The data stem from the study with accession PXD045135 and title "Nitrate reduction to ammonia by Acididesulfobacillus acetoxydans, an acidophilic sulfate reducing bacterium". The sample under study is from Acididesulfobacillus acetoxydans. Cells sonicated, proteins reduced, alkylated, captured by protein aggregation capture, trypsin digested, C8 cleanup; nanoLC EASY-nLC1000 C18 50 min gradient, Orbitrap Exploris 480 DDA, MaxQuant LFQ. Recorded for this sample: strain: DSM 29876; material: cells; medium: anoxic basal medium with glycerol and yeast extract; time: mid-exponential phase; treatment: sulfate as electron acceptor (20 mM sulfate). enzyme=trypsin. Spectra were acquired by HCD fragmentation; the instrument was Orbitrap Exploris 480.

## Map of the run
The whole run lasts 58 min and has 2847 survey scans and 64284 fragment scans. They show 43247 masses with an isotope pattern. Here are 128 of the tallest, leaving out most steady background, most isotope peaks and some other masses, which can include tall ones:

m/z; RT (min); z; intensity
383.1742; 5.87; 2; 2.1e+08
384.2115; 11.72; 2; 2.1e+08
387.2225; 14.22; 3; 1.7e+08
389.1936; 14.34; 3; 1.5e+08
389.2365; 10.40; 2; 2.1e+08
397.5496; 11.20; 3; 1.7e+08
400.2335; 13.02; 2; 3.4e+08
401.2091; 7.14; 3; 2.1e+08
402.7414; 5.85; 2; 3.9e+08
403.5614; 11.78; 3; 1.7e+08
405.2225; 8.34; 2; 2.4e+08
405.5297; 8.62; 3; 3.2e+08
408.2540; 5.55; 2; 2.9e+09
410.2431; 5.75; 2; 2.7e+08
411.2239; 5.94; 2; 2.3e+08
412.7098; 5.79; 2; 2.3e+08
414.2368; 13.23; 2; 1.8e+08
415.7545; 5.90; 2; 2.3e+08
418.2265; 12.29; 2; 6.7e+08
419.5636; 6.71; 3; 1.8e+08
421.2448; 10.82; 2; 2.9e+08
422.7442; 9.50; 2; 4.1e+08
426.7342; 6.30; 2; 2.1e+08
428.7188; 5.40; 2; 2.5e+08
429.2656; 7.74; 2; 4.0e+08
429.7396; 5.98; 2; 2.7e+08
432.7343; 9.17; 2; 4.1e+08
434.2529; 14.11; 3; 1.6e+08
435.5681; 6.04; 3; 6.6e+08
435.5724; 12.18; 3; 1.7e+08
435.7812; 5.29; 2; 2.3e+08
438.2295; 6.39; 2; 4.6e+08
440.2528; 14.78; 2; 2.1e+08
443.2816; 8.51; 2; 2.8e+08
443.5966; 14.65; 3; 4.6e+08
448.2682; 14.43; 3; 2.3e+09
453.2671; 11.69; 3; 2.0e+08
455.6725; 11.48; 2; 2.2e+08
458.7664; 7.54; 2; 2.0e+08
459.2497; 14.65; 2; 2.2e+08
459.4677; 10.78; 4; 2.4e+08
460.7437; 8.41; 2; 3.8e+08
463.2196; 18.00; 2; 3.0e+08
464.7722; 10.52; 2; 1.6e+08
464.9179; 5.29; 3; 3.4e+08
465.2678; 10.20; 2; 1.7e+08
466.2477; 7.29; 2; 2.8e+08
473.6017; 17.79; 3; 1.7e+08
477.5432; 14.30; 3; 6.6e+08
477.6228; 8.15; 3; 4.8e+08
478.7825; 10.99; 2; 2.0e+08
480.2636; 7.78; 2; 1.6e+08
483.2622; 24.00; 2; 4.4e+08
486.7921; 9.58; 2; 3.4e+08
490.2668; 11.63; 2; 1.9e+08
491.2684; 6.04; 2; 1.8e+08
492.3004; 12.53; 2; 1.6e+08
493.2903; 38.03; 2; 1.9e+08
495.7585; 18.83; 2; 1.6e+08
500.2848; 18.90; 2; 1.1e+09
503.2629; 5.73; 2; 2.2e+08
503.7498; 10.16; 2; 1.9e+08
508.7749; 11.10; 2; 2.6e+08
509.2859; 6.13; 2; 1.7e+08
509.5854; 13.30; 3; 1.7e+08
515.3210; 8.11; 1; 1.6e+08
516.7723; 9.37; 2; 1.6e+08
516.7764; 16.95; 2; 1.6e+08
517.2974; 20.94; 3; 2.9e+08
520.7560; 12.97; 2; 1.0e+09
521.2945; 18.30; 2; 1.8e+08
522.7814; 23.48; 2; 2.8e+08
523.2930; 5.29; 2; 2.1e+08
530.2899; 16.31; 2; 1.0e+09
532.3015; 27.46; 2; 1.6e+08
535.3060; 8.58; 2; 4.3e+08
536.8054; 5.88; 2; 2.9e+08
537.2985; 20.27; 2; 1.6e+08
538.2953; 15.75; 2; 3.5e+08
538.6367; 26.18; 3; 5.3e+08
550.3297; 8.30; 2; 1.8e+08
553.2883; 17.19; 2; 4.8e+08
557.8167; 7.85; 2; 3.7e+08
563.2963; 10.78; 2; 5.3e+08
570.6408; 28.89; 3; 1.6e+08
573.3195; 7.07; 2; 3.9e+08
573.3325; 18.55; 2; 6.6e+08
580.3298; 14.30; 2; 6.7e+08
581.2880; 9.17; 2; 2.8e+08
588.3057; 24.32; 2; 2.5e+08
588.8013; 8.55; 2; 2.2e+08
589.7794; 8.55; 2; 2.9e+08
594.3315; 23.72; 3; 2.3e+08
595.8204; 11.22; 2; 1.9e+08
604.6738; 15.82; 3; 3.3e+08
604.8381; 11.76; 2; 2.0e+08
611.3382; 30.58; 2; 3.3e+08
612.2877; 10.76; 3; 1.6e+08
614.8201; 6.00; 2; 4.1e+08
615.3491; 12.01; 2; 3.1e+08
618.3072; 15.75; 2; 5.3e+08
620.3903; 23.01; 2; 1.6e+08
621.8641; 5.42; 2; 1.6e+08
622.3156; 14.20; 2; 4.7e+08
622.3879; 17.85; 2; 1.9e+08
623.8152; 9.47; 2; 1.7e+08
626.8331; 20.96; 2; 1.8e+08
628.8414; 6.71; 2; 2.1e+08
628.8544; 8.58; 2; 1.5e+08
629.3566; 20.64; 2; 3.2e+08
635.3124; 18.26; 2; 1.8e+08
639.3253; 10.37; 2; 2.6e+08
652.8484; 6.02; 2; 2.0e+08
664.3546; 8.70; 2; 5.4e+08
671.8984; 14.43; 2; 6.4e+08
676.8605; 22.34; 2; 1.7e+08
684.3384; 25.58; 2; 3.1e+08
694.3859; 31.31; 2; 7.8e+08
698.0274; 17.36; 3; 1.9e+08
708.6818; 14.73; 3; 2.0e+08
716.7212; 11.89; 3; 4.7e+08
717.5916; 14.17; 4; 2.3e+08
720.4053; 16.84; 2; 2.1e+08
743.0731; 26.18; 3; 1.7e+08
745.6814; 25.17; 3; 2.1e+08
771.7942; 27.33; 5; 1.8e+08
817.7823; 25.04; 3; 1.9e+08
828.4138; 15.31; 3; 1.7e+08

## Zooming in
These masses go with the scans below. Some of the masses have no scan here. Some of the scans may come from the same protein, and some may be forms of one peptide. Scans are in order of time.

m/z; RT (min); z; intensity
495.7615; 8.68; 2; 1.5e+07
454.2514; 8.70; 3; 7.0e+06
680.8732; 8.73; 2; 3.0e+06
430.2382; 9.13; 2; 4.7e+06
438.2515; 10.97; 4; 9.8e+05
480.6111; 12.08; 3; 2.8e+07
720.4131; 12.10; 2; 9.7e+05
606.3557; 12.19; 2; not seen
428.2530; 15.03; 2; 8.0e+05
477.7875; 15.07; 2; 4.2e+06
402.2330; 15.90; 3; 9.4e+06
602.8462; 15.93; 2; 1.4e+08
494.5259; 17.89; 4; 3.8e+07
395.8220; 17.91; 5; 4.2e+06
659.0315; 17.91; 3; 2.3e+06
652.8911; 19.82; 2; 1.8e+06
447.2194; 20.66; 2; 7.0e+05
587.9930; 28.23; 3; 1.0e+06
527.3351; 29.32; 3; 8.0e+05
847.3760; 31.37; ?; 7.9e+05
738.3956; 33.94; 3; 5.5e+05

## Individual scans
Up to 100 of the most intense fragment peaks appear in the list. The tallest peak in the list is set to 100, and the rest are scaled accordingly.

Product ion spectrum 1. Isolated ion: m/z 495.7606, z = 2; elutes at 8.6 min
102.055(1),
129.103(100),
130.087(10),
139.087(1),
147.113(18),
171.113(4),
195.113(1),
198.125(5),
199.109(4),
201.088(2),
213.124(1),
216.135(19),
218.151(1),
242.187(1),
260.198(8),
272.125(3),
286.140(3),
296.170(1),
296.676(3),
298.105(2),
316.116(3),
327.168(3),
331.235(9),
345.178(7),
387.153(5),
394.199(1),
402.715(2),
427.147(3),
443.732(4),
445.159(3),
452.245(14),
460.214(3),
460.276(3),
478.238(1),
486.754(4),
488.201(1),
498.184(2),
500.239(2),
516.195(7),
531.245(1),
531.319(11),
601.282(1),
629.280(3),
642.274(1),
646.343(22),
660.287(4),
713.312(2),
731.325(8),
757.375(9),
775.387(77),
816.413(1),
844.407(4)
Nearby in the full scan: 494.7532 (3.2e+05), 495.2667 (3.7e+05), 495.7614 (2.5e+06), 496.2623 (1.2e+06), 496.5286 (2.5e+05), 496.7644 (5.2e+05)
Interpretation: SKEDAEALK 99%
Protein: Large ribosomal subunit protein bL12 (rplL, A0A8S0WEH6)
Assigned peaks:
* 102.055 = imm(E)
* 129.103 = y1-H2O
* 130.087 = y1-NH3
* 147.113 = y1
* 198.125 = b2-H2O
* 199.109 = b2-NH3
* 201.088 = internal AE
* 216.135 = b2
* 242.187 = y2-H2O
* 260.198 = y2
* 272.125 = internal AEA
* 298.105 = internal EDA-H2O
* 316.116 = internal EDA
* 327.168 = b3-H2O
* 331.235 = y3
* 345.178 = b3
* 387.153 = internal DAEA
* 443.732 = y8-NH3++
* 445.159 = internal EDAE
* 452.245 = y8++
* 460.276 = y4
* 486.754 = prec-H2O++
* 531.245 = b5
* 531.319 = y5
* 642.274 = b6-H2O
* 646.343 = y6
* 660.287 = b6
* 713.312 = b7-H2O
* 731.325 = b7
* 757.375 = y7-H2O
* 775.387 = y7
* 816.413 = a8
* 844.407 = b8

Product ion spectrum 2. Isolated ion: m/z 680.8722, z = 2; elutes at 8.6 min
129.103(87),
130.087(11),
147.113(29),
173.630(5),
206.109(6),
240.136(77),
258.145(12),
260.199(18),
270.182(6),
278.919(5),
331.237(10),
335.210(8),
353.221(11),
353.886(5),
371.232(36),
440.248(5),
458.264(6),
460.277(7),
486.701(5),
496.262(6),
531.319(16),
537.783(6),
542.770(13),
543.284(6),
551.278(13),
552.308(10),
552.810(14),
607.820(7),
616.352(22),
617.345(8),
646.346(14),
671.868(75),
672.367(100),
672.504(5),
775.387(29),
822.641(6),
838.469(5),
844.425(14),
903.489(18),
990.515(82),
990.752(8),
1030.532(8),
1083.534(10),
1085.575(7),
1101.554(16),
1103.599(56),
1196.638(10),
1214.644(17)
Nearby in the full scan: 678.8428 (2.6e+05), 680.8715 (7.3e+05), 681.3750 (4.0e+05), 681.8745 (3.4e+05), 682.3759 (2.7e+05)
Against scan 1, this peptide measures about 370.22 Da heavier. Shared peaks include that scan's y1, y2, y3, y4, y5, y6 and y7. Shifted by that mass: that scan's b7 to 1101.554 (b10 here), b8 to 1214.644 (b11 here).
Interpretation: EKISKEDAEALK 99%
Protein: Large ribosomal subunit protein bL12 (rplL, A0A8S0WEH6)
Assigned peaks:
* 129.103 = y1-H2O
* 130.087 = y1-NH3
* 147.113 = y1
* 240.136 = b2-H2O
* 258.145 = b2
* 260.199 = y2
* 331.237 = y3
* 353.221 = b3-H2O
* 371.232 = b3
* 440.248 = b4-H2O
* 458.264 = b4
* 460.277 = y4
* 531.319 = y5
* 542.770 = b10-NH3++
* 551.278 = b10++
* 552.308 = y10++
* 552.810 = y10++ M+1
* 607.820 = b11++
* 616.352 = y11++
* 646.346 = y6
* 671.868 = prec-H2O++
* 672.367 = prec-NH3++
* 775.387 = y7
* 903.489 = y8
* 990.515 = y9
* 1083.534 = b10-H2O
* 1085.575 = y10-H2O
* 1101.554 = b10
* 1103.599 = y10
* 1196.638 = b11-H2O
* 1214.644 = b11

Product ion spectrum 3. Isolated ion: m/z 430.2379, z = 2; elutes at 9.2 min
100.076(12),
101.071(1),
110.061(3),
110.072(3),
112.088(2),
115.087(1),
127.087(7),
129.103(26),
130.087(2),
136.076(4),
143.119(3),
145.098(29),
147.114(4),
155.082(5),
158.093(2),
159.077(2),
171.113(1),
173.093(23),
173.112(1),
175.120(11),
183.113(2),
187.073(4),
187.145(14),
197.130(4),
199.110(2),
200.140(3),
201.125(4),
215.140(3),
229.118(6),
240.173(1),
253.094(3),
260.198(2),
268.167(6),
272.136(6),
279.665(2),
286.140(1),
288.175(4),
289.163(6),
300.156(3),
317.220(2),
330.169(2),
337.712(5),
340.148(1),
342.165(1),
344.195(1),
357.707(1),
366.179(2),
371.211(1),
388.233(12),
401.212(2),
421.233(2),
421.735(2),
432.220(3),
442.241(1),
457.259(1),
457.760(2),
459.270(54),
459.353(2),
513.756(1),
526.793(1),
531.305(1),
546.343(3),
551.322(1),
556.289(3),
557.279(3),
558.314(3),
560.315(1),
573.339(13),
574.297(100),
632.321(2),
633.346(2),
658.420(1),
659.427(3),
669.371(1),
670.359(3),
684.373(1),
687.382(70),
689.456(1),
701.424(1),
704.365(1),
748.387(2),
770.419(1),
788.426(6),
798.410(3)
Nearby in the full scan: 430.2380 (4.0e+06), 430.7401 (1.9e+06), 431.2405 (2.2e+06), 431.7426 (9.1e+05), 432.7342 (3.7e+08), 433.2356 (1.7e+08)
Interpretation: ATLDAVNR 99%
Protein: Uncharacterized protein (DEACI_0150, A0A8S0WKQ0)
Assigned peaks:
* 112.088 = imm(R-NH3)
* 143.119 = internal AV-CO
* 145.098 = a2
* 155.082 = b2-H2O
* 158.093 = y1-NH3
* 159.077 = internal DA-CO
* 171.113 = internal AV
* 173.093 = b2
* 175.120 = y1
* 187.073 = internal DA
* 187.145 = internal TL-CO
* 197.130 = internal TL-H2O
* 201.125 = internal LD-CO
* 215.140 = internal TL
* 229.118 = internal LD
* 268.167 = b3-H2O
* 272.136 = y2-NH3
* 286.140 = internal DAV
* 289.163 = y2
* 300.156 = internal LDA
* 330.169 = internal TLD
* 344.195 = y6++
* 388.233 = y3
* 421.233 = prec-H2O++
* 442.241 = y4-NH3
* 459.270 = y4
* 556.289 = y5-H2O
* 574.297 = y5
* 669.371 = y6-H2O
* 670.359 = y6-NH3
* 687.382 = y6
* 770.419 = y7-H2O
* 788.426 = y7

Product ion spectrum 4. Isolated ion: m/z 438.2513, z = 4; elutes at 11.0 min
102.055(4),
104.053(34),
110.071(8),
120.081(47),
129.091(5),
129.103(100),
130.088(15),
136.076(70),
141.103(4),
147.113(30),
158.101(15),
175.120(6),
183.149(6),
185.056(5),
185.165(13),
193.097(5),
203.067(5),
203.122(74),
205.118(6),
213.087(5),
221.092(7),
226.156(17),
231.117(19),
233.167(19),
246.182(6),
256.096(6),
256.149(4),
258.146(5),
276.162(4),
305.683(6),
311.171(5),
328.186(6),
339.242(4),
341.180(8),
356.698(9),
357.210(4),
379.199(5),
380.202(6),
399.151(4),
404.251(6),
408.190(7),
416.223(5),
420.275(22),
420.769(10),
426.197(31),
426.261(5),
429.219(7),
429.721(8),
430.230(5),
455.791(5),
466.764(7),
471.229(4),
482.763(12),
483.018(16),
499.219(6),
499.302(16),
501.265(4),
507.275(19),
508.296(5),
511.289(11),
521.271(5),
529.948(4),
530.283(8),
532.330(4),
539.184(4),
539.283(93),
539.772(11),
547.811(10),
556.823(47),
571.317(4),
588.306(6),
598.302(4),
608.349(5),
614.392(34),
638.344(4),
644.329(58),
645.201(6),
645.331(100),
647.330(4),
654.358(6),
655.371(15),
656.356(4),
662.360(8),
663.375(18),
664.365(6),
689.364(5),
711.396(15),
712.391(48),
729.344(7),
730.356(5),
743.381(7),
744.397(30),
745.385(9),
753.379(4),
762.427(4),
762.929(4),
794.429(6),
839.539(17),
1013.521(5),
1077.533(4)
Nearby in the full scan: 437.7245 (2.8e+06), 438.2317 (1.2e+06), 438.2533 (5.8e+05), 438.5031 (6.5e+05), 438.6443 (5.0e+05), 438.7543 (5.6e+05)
Interpretation: EAKD[-18.0106]LVDSAPKPIKEK 75%; else E[-18.0106]AKDLVDSAPKPIKEK 10%
Protein: Large ribosomal subunit protein bL12 (rplL, A0A8S0WEH6)
Assigned peaks, assuming the first:
* 102.055 = a1
* 129.103 = y1-H2O
* 130.088 = y1-NH3
* 147.113 = y1
* 258.146 = y2-H2O
* 311.171 = b3-H2O
* 328.186 = internal LVD
* 339.242 = internal KPI
* 404.251 = y3
* 408.190 = b4-H2O
* 420.275 = y7++
* 426.197 = b4
* 455.791 = y8++
* 499.302 = y9++
* 511.289 = a5
* 521.271 = b5-H2O
* 539.283 = b5
* 547.811 = y10-H2O++
* 556.823 = y10++
* 614.392 = y5
* 638.344 = b6
* 711.396 = y13++
* 753.379 = b7
* 839.539 = y7

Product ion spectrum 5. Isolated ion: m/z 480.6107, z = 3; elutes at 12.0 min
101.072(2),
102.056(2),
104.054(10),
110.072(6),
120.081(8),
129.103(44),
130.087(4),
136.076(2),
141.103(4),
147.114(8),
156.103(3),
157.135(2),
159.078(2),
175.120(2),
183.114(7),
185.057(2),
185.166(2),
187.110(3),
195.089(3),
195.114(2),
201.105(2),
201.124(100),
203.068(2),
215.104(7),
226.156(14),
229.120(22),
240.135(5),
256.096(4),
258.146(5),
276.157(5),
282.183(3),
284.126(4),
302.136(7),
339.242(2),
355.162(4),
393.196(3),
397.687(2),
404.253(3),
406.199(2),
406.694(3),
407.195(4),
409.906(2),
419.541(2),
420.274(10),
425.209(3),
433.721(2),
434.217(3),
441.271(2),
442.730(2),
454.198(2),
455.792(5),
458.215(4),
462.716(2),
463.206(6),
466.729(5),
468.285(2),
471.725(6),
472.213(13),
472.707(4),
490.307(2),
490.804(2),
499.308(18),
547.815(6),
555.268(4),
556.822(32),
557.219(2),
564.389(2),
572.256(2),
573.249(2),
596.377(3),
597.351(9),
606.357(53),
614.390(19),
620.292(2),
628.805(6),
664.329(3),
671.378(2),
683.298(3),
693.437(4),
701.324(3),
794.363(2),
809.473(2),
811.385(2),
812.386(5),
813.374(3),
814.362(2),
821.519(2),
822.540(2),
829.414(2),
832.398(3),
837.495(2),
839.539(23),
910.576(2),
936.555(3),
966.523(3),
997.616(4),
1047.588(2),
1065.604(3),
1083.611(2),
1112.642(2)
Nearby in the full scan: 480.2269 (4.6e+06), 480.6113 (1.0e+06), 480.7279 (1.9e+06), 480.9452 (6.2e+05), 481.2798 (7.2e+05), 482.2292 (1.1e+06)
Interpretation: DLVDSAPKPIKEK 99%
Protein: Large ribosomal subunit protein bL12 (rplL, A0A8S0WEH6)
Assigned peaks:
* 102.056 = imm(E)
* 129.103 = y1-H2O
* 130.087 = y1-NH3
* 147.114 = y1
* 159.078 = internal SA
* 185.057 = internal DS-H2O
* 187.110 = internal VD-CO
* 201.124 = a2
* 203.068 = internal DS
* 215.104 = internal VD
* 226.156 = internal PK
* 229.120 = b2
* 258.146 = y2-H2O
* 276.157 = y2
* 284.126 = internal VDS-H2O
* 302.136 = internal VDS
* 339.242 = internal KPI
* 404.253 = y3
* 420.274 = y7++
* 425.209 = b4-H2O
* 455.792 = y8++
* 468.285 = internal PIKE
* 490.307 = y9-H2O++
* 499.308 = y9++
* 547.815 = y10-H2O++
* 556.822 = y10++
* 564.389 = internal PKPIK
* 596.377 = y5-H2O
* 597.351 = y11-H2O++
* 606.357 = y11++
* 614.390 = y5
* 693.437 = internal PKPIKE
* 839.539 = y7
* 910.576 = y8
* 997.616 = y9
* 1112.642 = y10

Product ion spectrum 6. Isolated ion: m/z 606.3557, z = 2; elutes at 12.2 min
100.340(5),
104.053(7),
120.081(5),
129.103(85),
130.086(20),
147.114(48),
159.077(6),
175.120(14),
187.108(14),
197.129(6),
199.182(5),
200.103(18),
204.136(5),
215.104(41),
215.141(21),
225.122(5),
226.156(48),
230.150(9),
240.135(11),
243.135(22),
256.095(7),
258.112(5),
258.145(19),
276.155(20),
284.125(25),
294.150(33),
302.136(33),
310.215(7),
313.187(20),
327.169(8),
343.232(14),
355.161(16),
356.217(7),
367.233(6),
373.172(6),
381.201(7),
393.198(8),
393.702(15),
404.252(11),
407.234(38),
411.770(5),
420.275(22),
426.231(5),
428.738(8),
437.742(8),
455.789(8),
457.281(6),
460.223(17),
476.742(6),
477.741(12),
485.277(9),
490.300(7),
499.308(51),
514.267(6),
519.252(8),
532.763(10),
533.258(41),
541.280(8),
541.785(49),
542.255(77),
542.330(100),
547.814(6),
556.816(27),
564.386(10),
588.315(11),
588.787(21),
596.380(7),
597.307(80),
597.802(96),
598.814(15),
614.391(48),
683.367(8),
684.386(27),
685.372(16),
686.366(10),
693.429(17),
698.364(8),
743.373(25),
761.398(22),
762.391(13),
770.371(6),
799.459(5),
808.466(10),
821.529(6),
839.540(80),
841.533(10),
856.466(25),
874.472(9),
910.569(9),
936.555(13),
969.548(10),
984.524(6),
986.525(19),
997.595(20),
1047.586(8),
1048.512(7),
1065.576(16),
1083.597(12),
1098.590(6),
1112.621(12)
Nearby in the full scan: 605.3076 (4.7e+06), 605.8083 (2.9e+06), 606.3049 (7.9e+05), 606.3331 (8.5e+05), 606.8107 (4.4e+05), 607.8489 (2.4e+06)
Relative to scan 5, this peptide measures about 228.11 Da lighter. Shared peaks include scan 5's y7, y7++, y8, y8++, y9, y9++, y10 and y10++.
Interpretation: VDSAPKPIKEK 99%
Protein: Large ribosomal subunit protein bL12 (rplL, A0A8S0WEH6)
Assigned peaks:
* 129.103 = y1-H2O
* 130.086 = y1-NH3
* 147.114 = y1
* 187.108 = a2
* 215.104 = b2
* 258.145 = y2-H2O
* 276.155 = y2
* 284.125 = b3-H2O
* 302.136 = b3
* 355.161 = b4-H2O
* 373.172 = b4
* 404.252 = y3
* 420.275 = y7++
* 455.789 = y8++
* 490.300 = y9-H2O++
* 499.308 = y9++
* 547.814 = y10-H2O++
* 556.816 = y10++
* 564.386 = internal PKPIK
* 596.380 = y5-H2O
* 614.391 = y5
* 693.429 = internal PKPIKE
* 808.466 = b8
* 821.529 = y7-H2O
* 839.540 = y7
* 910.569 = y8
* 936.555 = b9
* 997.595 = y9
* 1047.586 = b10-H2O
* 1065.576 = b10
* 1112.621 = y10

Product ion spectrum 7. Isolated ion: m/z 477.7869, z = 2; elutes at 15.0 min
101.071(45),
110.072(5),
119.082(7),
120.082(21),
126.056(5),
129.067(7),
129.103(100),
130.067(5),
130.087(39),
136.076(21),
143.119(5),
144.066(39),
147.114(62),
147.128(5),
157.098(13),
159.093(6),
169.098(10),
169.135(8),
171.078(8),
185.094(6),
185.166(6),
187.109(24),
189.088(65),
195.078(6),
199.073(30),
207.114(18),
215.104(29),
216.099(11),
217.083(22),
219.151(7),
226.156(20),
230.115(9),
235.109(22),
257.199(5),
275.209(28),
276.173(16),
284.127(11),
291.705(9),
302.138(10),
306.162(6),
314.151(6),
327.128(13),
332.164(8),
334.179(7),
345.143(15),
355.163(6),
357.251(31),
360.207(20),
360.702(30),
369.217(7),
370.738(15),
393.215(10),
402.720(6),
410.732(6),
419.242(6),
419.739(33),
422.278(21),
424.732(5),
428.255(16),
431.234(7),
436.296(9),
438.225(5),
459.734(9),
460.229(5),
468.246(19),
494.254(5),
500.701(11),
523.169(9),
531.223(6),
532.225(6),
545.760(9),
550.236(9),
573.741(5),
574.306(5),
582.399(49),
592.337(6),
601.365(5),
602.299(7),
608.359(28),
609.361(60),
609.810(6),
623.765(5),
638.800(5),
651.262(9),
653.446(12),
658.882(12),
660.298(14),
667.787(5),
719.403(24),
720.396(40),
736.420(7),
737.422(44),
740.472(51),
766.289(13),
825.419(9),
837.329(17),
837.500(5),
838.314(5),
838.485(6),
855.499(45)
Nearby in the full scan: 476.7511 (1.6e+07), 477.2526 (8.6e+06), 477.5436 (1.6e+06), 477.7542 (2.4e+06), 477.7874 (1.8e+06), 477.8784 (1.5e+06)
Against scan 6, the neutral mass is about 257.14 Da lighter. Recurring here: that scan's b2, b3 and y1. Shifted by that mass, divided by the ion's charge: that scan's y5 to 357.251 (y3 here), y7 to 582.399 (y5 here), y7++ to 291.705 (y5++ here), y8 to 653.446 (y6 here), y9 to 740.472 (y7 here).
Interpretation: VDSAPKPIK 99%
Protein: Large ribosomal subunit protein bL12 (rplL, A0A8S0WEH6)
Assigned peaks:
* 129.103 = y1-H2O
* 130.087 = y1-NH3
* 147.114 = y1
* 187.109 = a2
* 215.104 = b2
* 284.127 = b3-H2O
* 291.705 = y5++
* 302.138 = b3
* 355.163 = b4-H2O
* 357.251 = y3
* 370.738 = y7++
* 419.242 = y8-H2O++
* 419.739 = y8-NH3++
* 428.255 = y8++
* 436.296 = internal PKPI
* 582.399 = y5
* 653.446 = y6
* 740.472 = y7
* 837.500 = y8-H2O
* 838.485 = y8-NH3
* 855.499 = y8

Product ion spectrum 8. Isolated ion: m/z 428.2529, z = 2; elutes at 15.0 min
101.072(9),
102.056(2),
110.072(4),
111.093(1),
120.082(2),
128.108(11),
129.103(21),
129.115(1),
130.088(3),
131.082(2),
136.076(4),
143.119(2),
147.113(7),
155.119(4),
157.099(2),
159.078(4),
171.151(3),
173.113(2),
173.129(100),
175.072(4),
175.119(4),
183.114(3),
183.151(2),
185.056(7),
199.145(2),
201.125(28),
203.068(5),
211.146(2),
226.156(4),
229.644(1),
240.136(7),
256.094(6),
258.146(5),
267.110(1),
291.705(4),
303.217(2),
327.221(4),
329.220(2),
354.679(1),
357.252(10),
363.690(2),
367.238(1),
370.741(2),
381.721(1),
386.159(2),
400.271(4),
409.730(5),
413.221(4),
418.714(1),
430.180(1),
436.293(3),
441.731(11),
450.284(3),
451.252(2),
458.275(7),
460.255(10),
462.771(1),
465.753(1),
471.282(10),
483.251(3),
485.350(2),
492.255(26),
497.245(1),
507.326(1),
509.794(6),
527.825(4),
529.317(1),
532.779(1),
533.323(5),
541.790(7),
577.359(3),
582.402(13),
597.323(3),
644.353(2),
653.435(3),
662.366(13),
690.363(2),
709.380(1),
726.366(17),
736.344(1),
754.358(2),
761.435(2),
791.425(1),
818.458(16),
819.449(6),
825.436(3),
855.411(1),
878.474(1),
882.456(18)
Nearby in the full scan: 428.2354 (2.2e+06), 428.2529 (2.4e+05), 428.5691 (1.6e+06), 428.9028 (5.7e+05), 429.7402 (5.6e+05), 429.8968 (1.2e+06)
Relative to scan 7, the neutral mass is about 99.07 Da lighter. Shared peaks include scan 7's y1, y3, y5, y5++, y6 and y7++. Shifted by that mass: that scan's b3 to 203.068 (b2 here).
Interpretation: DSAPKPIK 85%
Protein: Large ribosomal subunit protein bL12 (rplL, A0A8S0WEH6)
Assigned peaks:
* 129.103 = y1-H2O
* 130.088 = y1-NH3
* 147.113 = y1
* 175.072 = a2
* 185.056 = b2-H2O
* 203.068 = b2
* 256.094 = b3-H2O
* 291.705 = y5++
* 327.221 = y6++
* 357.252 = y3
* 370.741 = y7++
* 485.350 = y4
* 582.402 = y5
* 653.435 = y6
* 709.380 = b7

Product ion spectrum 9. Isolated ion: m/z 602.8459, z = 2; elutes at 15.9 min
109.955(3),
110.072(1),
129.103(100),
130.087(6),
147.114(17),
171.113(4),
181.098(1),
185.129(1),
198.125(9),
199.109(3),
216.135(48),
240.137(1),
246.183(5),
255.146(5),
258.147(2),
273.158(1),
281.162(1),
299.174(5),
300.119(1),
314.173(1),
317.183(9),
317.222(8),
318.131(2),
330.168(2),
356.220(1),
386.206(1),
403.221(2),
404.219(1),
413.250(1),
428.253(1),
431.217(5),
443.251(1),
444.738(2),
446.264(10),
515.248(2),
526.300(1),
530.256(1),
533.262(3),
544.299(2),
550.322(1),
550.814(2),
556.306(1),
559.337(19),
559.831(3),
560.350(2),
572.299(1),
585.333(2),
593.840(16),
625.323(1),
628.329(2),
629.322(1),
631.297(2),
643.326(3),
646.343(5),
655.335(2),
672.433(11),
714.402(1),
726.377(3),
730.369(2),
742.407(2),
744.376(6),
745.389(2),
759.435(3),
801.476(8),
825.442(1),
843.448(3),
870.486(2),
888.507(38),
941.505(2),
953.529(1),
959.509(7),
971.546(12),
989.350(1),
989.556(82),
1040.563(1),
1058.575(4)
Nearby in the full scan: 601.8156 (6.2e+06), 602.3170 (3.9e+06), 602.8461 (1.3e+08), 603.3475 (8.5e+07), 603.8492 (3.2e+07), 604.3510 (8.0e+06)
Interpretation: SKTSEIIEAVK 99%
Protein: Large ribosomal subunit protein bL12 (rplL, A0A8S0WEH6)
Assigned peaks:
* 129.103 = y1-H2O
* 130.087 = y1-NH3
* 147.114 = y1
* 171.113 = internal AV
* 198.125 = b2-H2O
* 199.109 = b2-NH3
* 216.135 = b2
* 246.183 = y2
* 299.174 = b3-H2O
* 300.119 = internal TSE-H2O
* 314.173 = internal IEA
* 317.183 = b3
* 317.222 = y3
* 318.131 = internal TSE
* 330.168 = internal SEI
* 356.220 = internal EII
* 386.206 = b4-H2O
* 404.219 = b4
* 428.253 = y4-H2O
* 431.217 = internal TSEI
* 443.251 = internal SEII
* 444.738 = b8++
* 446.264 = y4
* 515.248 = b5-H2O
* 533.262 = b5
* 550.322 = y10-H2O++
* 550.814 = y10-NH3++
* 559.337 = y10++
* 593.840 = prec-H2O++
* 628.329 = b6-H2O
* 629.322 = b6-NH3
* 646.343 = b6
* 672.433 = y6
* 742.407 = b7-NH3
* 759.435 = b7
* 801.476 = y7
* 870.486 = y8-H2O
* 888.507 = y8
* 941.505 = b9-H2O
* 959.509 = b9
* 971.546 = y9-H2O
* 989.556 = y9
* 1040.563 = b10-H2O
* 1058.575 = b10

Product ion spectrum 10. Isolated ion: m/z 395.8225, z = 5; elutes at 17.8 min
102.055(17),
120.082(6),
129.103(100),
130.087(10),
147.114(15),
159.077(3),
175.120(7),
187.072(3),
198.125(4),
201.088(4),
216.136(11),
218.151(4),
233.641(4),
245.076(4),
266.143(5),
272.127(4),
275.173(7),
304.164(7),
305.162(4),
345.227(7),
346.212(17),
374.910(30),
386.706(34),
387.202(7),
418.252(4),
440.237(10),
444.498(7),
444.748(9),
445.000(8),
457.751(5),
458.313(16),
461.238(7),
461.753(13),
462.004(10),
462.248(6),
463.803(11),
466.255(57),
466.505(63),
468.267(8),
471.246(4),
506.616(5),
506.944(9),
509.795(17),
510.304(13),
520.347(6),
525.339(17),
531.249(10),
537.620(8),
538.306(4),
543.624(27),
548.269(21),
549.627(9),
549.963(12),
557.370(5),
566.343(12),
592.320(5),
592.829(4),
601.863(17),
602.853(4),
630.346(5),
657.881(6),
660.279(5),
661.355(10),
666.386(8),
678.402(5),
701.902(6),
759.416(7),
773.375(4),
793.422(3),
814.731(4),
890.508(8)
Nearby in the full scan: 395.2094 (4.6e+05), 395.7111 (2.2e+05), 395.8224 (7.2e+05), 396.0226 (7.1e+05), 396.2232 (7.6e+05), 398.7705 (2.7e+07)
Interpretation: ISKEDAEALKTKLSDAGAK 99%
Protein: Large ribosomal subunit protein bL12 (rplL, A0A8S0WEH6)
Assigned peaks:
* 102.055 = imm(E)
* 129.103 = y1-H2O
* 130.087 = y1-NH3
* 147.114 = y1
* 218.151 = y2
* 272.127 = internal AEA
* 275.173 = y3
* 346.212 = y4
* 461.238 = y5
* 468.267 = y14+++
* 506.616 = y15+++
* 509.795 = y10++
* 531.249 = y6-NH3
* 548.269 = y6
* 549.627 = y16+++
* 549.963 = y16+++ M+1
* 566.343 = y11++
* 592.320 = y17+++
* 601.863 = y12++
* 657.881 = b12++
* 661.355 = y7
* 666.386 = y13++
* 701.902 = y14++
* 759.416 = y15++
* 773.375 = b7
* 890.508 = y9

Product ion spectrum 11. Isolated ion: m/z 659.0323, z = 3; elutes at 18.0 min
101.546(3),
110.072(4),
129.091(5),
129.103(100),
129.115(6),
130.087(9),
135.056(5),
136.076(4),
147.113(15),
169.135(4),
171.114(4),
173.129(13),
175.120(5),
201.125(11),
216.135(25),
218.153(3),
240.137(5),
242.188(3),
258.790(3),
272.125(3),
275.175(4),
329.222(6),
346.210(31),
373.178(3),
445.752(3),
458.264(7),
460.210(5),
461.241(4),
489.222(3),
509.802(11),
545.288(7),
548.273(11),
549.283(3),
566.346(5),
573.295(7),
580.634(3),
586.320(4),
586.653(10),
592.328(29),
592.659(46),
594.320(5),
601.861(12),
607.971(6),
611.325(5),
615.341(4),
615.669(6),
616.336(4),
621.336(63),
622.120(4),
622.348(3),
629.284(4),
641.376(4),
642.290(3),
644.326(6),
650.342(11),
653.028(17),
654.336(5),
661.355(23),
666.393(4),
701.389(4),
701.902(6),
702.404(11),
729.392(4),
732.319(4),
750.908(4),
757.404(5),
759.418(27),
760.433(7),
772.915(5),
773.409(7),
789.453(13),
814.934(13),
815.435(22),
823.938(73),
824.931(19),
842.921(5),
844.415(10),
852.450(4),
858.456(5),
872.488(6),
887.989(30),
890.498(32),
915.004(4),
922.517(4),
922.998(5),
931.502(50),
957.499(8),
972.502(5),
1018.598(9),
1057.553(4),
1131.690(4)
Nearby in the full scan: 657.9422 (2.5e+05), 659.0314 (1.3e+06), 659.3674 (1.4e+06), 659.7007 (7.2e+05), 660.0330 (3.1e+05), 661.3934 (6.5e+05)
Same neutral mass as scan 10, at another charge and at about the same time. Recurring here: that scan's y9, y10++, y11++, y12++, y13++, y14++, y15++ and y17+++.
Interpretation: ISKEDAEALKTKLSDAGAK 99%
Protein: Large ribosomal subunit protein bL12 (rplL, A0A8S0WEH6)
Assigned peaks:
* 129.103 = y1-H2O
* 130.087 = y1-NH3
* 147.113 = y1
* 173.129 = a2
* 201.125 = b2
* 216.135 = internal SK
* 218.153 = y2
* 242.188 = internal LK
* 272.125 = internal AEA
* 275.175 = y3
* 329.222 = b3
* 346.210 = y4
* 445.752 = y9++
* 458.264 = b4
* 460.210 = internal SKED
* 461.241 = y5
* 509.802 = y10++
* 548.273 = y6
* 566.346 = y11++
* 573.295 = b5
* 592.328 = y17+++
* 592.659 = y17+++ M+1
* 601.861 = y12++
* 616.336 = a6
* 621.336 = y18+++
* 644.326 = b6
* 653.028 = prec-H2O+++
* 661.355 = y7
* 666.393 = y13++
* 701.902 = y14++
* 750.908 = y15-NH3++
* 759.418 = y15++
* 789.453 = y8
* 814.934 = y16-H2O++
* 815.435 = b15++
* 823.938 = y16++
* 844.415 = b8
* 872.488 = y9-H2O
* 887.989 = y17++
* 890.498 = y9
* 915.004 = b18++
* 922.517 = y18-H2O++
* 922.998 = y18-NH3++
* 931.502 = y18++
* 957.499 = b9
* 1018.598 = y10
* 1131.690 = y11

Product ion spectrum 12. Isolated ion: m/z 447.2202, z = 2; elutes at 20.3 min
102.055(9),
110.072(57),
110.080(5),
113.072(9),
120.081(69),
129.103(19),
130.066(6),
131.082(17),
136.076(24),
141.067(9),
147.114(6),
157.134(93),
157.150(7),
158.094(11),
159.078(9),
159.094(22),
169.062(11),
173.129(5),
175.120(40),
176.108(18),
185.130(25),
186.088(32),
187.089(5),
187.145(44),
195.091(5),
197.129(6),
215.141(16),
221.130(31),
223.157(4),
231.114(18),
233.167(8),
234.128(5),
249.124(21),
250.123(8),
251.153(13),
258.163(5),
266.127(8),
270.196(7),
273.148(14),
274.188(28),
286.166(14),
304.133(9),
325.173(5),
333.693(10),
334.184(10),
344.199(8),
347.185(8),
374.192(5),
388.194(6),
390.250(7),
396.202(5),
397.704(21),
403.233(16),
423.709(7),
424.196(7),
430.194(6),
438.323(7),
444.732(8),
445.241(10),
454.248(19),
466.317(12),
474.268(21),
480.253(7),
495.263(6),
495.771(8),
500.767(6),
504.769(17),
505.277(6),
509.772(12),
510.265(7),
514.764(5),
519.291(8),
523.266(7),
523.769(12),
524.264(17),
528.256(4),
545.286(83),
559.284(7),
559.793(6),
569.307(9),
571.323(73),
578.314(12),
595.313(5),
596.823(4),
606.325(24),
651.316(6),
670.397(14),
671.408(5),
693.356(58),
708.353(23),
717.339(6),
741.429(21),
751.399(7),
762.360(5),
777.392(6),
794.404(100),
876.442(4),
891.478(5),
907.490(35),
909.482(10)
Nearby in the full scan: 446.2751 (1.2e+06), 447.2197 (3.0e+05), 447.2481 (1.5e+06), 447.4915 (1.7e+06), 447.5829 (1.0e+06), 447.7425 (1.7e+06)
Interpretation: ANYPWSR 60%
Protein: Glycosyl transferase, family 1 (DEACI_0547, A0A8S0Y250), if the peptide is right
Assigned peaks:
* 136.076 = imm(Y)
* 158.094 = a2
* 159.094 = imm(W)
* 169.062 = b2-NH3
* 175.120 = y1
* 186.088 = b2
* 273.148 = y4++
* 528.256 = y4-NH3
* 545.286 = y4
* 708.353 = y5
Probably co-isolated: ALFTLTSSESKR [z=3] - b2 185.130, y3 390.250, y4 519.291, y5 606.325, y6 693.356, y7 794.404, y8 907.490

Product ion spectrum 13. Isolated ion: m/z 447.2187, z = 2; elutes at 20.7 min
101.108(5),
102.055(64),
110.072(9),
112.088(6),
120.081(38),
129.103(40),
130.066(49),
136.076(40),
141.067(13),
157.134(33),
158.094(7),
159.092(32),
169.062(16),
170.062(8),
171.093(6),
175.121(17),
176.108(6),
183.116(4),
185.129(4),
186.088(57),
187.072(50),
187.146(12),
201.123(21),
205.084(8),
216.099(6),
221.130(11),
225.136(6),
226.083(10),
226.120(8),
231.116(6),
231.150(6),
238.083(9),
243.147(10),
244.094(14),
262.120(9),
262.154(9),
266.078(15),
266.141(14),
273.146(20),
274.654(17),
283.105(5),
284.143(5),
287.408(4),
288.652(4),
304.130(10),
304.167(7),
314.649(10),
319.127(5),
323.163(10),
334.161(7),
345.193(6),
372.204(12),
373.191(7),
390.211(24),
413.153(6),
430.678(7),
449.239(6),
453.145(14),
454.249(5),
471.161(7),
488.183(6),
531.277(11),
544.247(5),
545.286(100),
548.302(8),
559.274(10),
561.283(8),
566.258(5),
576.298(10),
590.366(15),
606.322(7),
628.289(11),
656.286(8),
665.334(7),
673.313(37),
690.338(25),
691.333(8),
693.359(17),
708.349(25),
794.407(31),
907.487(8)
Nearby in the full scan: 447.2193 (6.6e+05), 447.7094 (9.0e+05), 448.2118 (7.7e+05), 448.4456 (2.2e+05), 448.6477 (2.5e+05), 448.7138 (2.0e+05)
Interpretation: ANYPWSR 90%
Protein: Glycosyl transferase, family 1 (DEACI_0547, A0A8S0Y250)
Assigned peaks:
* 112.088 = imm(R-NH3)
* 136.076 = imm(Y)
* 158.094 = a2
* 159.092 = imm(W)
* 169.062 = b2-NH3
* 175.121 = y1
* 186.088 = b2
* 262.154 = y2
* 273.146 = y4++
* 545.286 = y4
* 690.338 = y5-H2O
* 691.333 = y5-NH3
* 708.349 = y5
Probably co-isolated: ALFTLTSSESKR [z=3] - b2 185.129, y5 606.322, y6 693.359, y7 794.407, y8 907.487

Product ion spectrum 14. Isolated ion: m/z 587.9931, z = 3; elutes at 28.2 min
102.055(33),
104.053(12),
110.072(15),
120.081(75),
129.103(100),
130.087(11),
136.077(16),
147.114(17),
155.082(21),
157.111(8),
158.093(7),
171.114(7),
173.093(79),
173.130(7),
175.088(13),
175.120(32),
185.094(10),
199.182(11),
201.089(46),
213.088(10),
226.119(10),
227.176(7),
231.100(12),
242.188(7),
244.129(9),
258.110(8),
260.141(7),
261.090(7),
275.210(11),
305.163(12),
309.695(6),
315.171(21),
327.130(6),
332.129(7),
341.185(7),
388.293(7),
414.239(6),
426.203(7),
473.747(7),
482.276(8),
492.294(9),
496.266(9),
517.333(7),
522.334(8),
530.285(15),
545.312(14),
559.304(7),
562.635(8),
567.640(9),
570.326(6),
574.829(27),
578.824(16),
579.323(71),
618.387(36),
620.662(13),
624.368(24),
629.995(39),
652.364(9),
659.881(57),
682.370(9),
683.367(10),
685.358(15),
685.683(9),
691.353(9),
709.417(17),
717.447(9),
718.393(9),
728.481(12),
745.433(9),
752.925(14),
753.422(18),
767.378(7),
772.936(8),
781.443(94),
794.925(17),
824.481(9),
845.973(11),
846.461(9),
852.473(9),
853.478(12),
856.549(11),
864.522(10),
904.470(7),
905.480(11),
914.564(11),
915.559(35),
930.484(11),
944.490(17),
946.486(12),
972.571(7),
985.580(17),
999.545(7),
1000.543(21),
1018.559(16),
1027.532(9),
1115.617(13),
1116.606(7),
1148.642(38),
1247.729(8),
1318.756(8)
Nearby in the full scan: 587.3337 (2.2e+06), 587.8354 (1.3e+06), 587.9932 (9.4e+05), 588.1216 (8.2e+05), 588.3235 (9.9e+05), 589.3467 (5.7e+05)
Interpretation: AEGSVAVYEQALRQIK 99%
Protein: Uncharacterized protein (DEACI_0150, A0A8S0WKQ0)
Assigned peaks:
* 102.055 = imm(E)
* 129.103 = y1-H2O
* 130.087 = y1-NH3
* 136.077 = imm(Y)
* 147.114 = y1
* 173.093 = a2
* 201.089 = b2
* 226.119 = internal GSV-H2O
* 242.188 = y2-H2O
* 244.129 = internal GSV
* 258.110 = b3
* 315.171 = internal GSVA
* 327.130 = b4-H2O
* 426.203 = b5-H2O
* 574.829 = y9++
* 624.368 = y10++
* 659.881 = y11++
* 709.417 = y12++
* 728.481 = y6
* 752.925 = y13++
* 753.422 = y13++ M+1
* 772.936 = y14-NH3++
* 781.443 = y14++
* 845.973 = y15++
* 856.549 = y7
* 985.580 = y8
* 1148.642 = y9
* 1247.729 = y10
* 1318.756 = y11
Probably co-isolated: RLWPEAVFR [z=2] - y1 175.120, y4 492.294, b5 682.370, y6 718.393, b7 852.473, y7 904.470, b8 999.545

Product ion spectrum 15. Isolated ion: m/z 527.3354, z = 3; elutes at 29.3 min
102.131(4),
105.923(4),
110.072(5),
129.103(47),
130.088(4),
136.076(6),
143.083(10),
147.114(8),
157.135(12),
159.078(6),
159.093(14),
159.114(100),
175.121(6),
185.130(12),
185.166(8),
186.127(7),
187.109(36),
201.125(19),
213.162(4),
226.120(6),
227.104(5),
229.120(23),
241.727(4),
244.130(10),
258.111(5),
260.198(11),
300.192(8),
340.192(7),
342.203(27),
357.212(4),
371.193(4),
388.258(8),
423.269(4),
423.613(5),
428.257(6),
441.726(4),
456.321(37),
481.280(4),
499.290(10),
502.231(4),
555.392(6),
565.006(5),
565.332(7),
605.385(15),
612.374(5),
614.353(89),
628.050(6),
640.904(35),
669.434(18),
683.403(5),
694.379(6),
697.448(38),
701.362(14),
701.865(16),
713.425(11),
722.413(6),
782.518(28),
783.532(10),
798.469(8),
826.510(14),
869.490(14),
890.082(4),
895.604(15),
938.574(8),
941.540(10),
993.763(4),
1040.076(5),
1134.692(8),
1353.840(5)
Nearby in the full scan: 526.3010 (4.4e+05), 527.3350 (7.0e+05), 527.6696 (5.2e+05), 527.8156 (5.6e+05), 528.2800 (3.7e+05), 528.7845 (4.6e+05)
Interpretation: SVLAADKIINVPVLK 99%
Protein: DUF362 domain-containing protein (DEACI_1875, A0A8S0WFN9)
Assigned peaks:
* 129.103 = y1-H2O
* 130.088 = y1-NH3
* 147.114 = y1
* 159.114 = a2
* 187.109 = b2
* 258.111 = internal AAD
* 260.198 = y2
* 300.192 = b3
* 371.193 = internal LAAD
* 456.321 = y4
* 555.392 = y5
* 605.385 = y11++
* 640.904 = y12++
* 669.434 = y6
* 697.448 = y13++
* 782.518 = y7
* 895.604 = y8
Probably co-isolated: LDLVPELAGK [z=2] - b2 229.120, b3 342.203, y4 388.258, y6 614.353, y7 713.425, y8 826.510, y9 941.540

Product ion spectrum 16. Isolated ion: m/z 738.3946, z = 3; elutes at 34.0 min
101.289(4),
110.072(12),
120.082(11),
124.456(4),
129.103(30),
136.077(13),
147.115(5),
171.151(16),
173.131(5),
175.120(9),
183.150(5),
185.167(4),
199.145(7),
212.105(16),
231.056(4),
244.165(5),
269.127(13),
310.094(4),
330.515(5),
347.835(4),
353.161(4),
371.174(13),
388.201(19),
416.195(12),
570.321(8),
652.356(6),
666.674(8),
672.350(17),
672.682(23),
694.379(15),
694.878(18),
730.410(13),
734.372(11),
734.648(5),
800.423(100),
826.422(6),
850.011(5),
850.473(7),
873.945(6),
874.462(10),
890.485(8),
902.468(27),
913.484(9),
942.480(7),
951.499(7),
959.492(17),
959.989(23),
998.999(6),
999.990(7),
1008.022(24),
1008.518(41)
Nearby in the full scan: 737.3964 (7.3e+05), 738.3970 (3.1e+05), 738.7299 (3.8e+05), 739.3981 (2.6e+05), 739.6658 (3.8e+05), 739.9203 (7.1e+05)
Interpretation: VVPNGFPDTFPAIGPEPFRR 90%
Protein: Glycosyl transferase, family 1 (DEACI_0547, A0A8S0Y250)
Assigned peaks:
* 120.082 = imm(F)
* 171.151 = a2
* 175.120 = y1
* 199.145 = b2
* 269.127 = internal PNG
* 416.195 = internal PNGF
* 570.321 = y10++
* 672.350 = y18+++
* 672.682 = y18+++ M+1
* 694.379 = y12++
* 694.878 = y12++ M+1
* 800.423 = y14++
* 826.422 = b8
* 873.945 = y15++
* 902.468 = y16++
* 959.492 = y17++
* 959.989 = y17++ M+1
* 998.999 = y18-H2O++
* 1008.022 = y18++
* 1008.518 = y18++ M+1

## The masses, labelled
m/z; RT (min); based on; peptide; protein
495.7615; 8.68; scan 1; SKEDAEALK; rplL
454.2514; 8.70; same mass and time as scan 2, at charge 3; EKISKEDAEALK; rplL
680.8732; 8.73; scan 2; EKISKEDAEALK; rplL
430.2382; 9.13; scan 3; ATLDAVNR; Uncharacterized protein (A0A8S0WKQ0)
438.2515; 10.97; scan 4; EAKD[-18.0106]LVDSAPKPIKEK (site uncertain); rplL
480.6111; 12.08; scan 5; DLVDSAPKPIKEK; rplL
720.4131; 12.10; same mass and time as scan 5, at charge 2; DLVDSAPKPIKEK; rplL
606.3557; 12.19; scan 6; VDSAPKPIKEK; rplL
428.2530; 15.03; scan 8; DSAPKPIK; rplL
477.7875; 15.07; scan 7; VDSAPKPIK; rplL
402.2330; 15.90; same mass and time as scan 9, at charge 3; SKTSEIIEAVK; rplL
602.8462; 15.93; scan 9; SKTSEIIEAVK; rplL
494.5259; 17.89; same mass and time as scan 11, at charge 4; ISKEDAEALKTKLSDAGAK; rplL
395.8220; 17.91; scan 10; ISKEDAEALKTKLSDAGAK; rplL
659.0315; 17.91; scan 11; ISKEDAEALKTKLSDAGAK; rplL
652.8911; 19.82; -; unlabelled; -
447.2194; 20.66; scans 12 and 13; ANYPWSR; Glycosyl transferase, family 1 (A0A8S0Y250)
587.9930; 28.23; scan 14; AEGSVAVYEQALRQIK; Uncharacterized protein (A0A8S0WKQ0)
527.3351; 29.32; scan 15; SVLAADKIINVPVLK; DUF362 domain-containing protein (A0A8S0WFN9)
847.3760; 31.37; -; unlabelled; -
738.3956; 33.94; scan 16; VVPNGFPDTFPAIGPEPFRR; Glycosyl transferase, family 1 (A0A8S0Y250)

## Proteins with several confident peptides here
- Scans 1, 2, 4, 5, 6, 7, 8, 9, 10 and 11: 9 peptides of Large ribosomal subunit protein bL12 (rplL, A0A8S0WEH6). These scans cover residues 2-12 and 88-122 of its 126 residues.
- Scans 3 and 14: 2 peptides of Uncharacterized protein (DEACI_0150, A0A8S0WKQ0). These scans cover residues 2-17 and 199-206 of its 214 residues.
- Scans 13 and 16: 2 peptides of Glycosyl transferase, family 1 (DEACI_0547, A0A8S0Y250). These scans cover residues 143-162 and 311-317 of its 341 residues. Scan 12 may belong here too.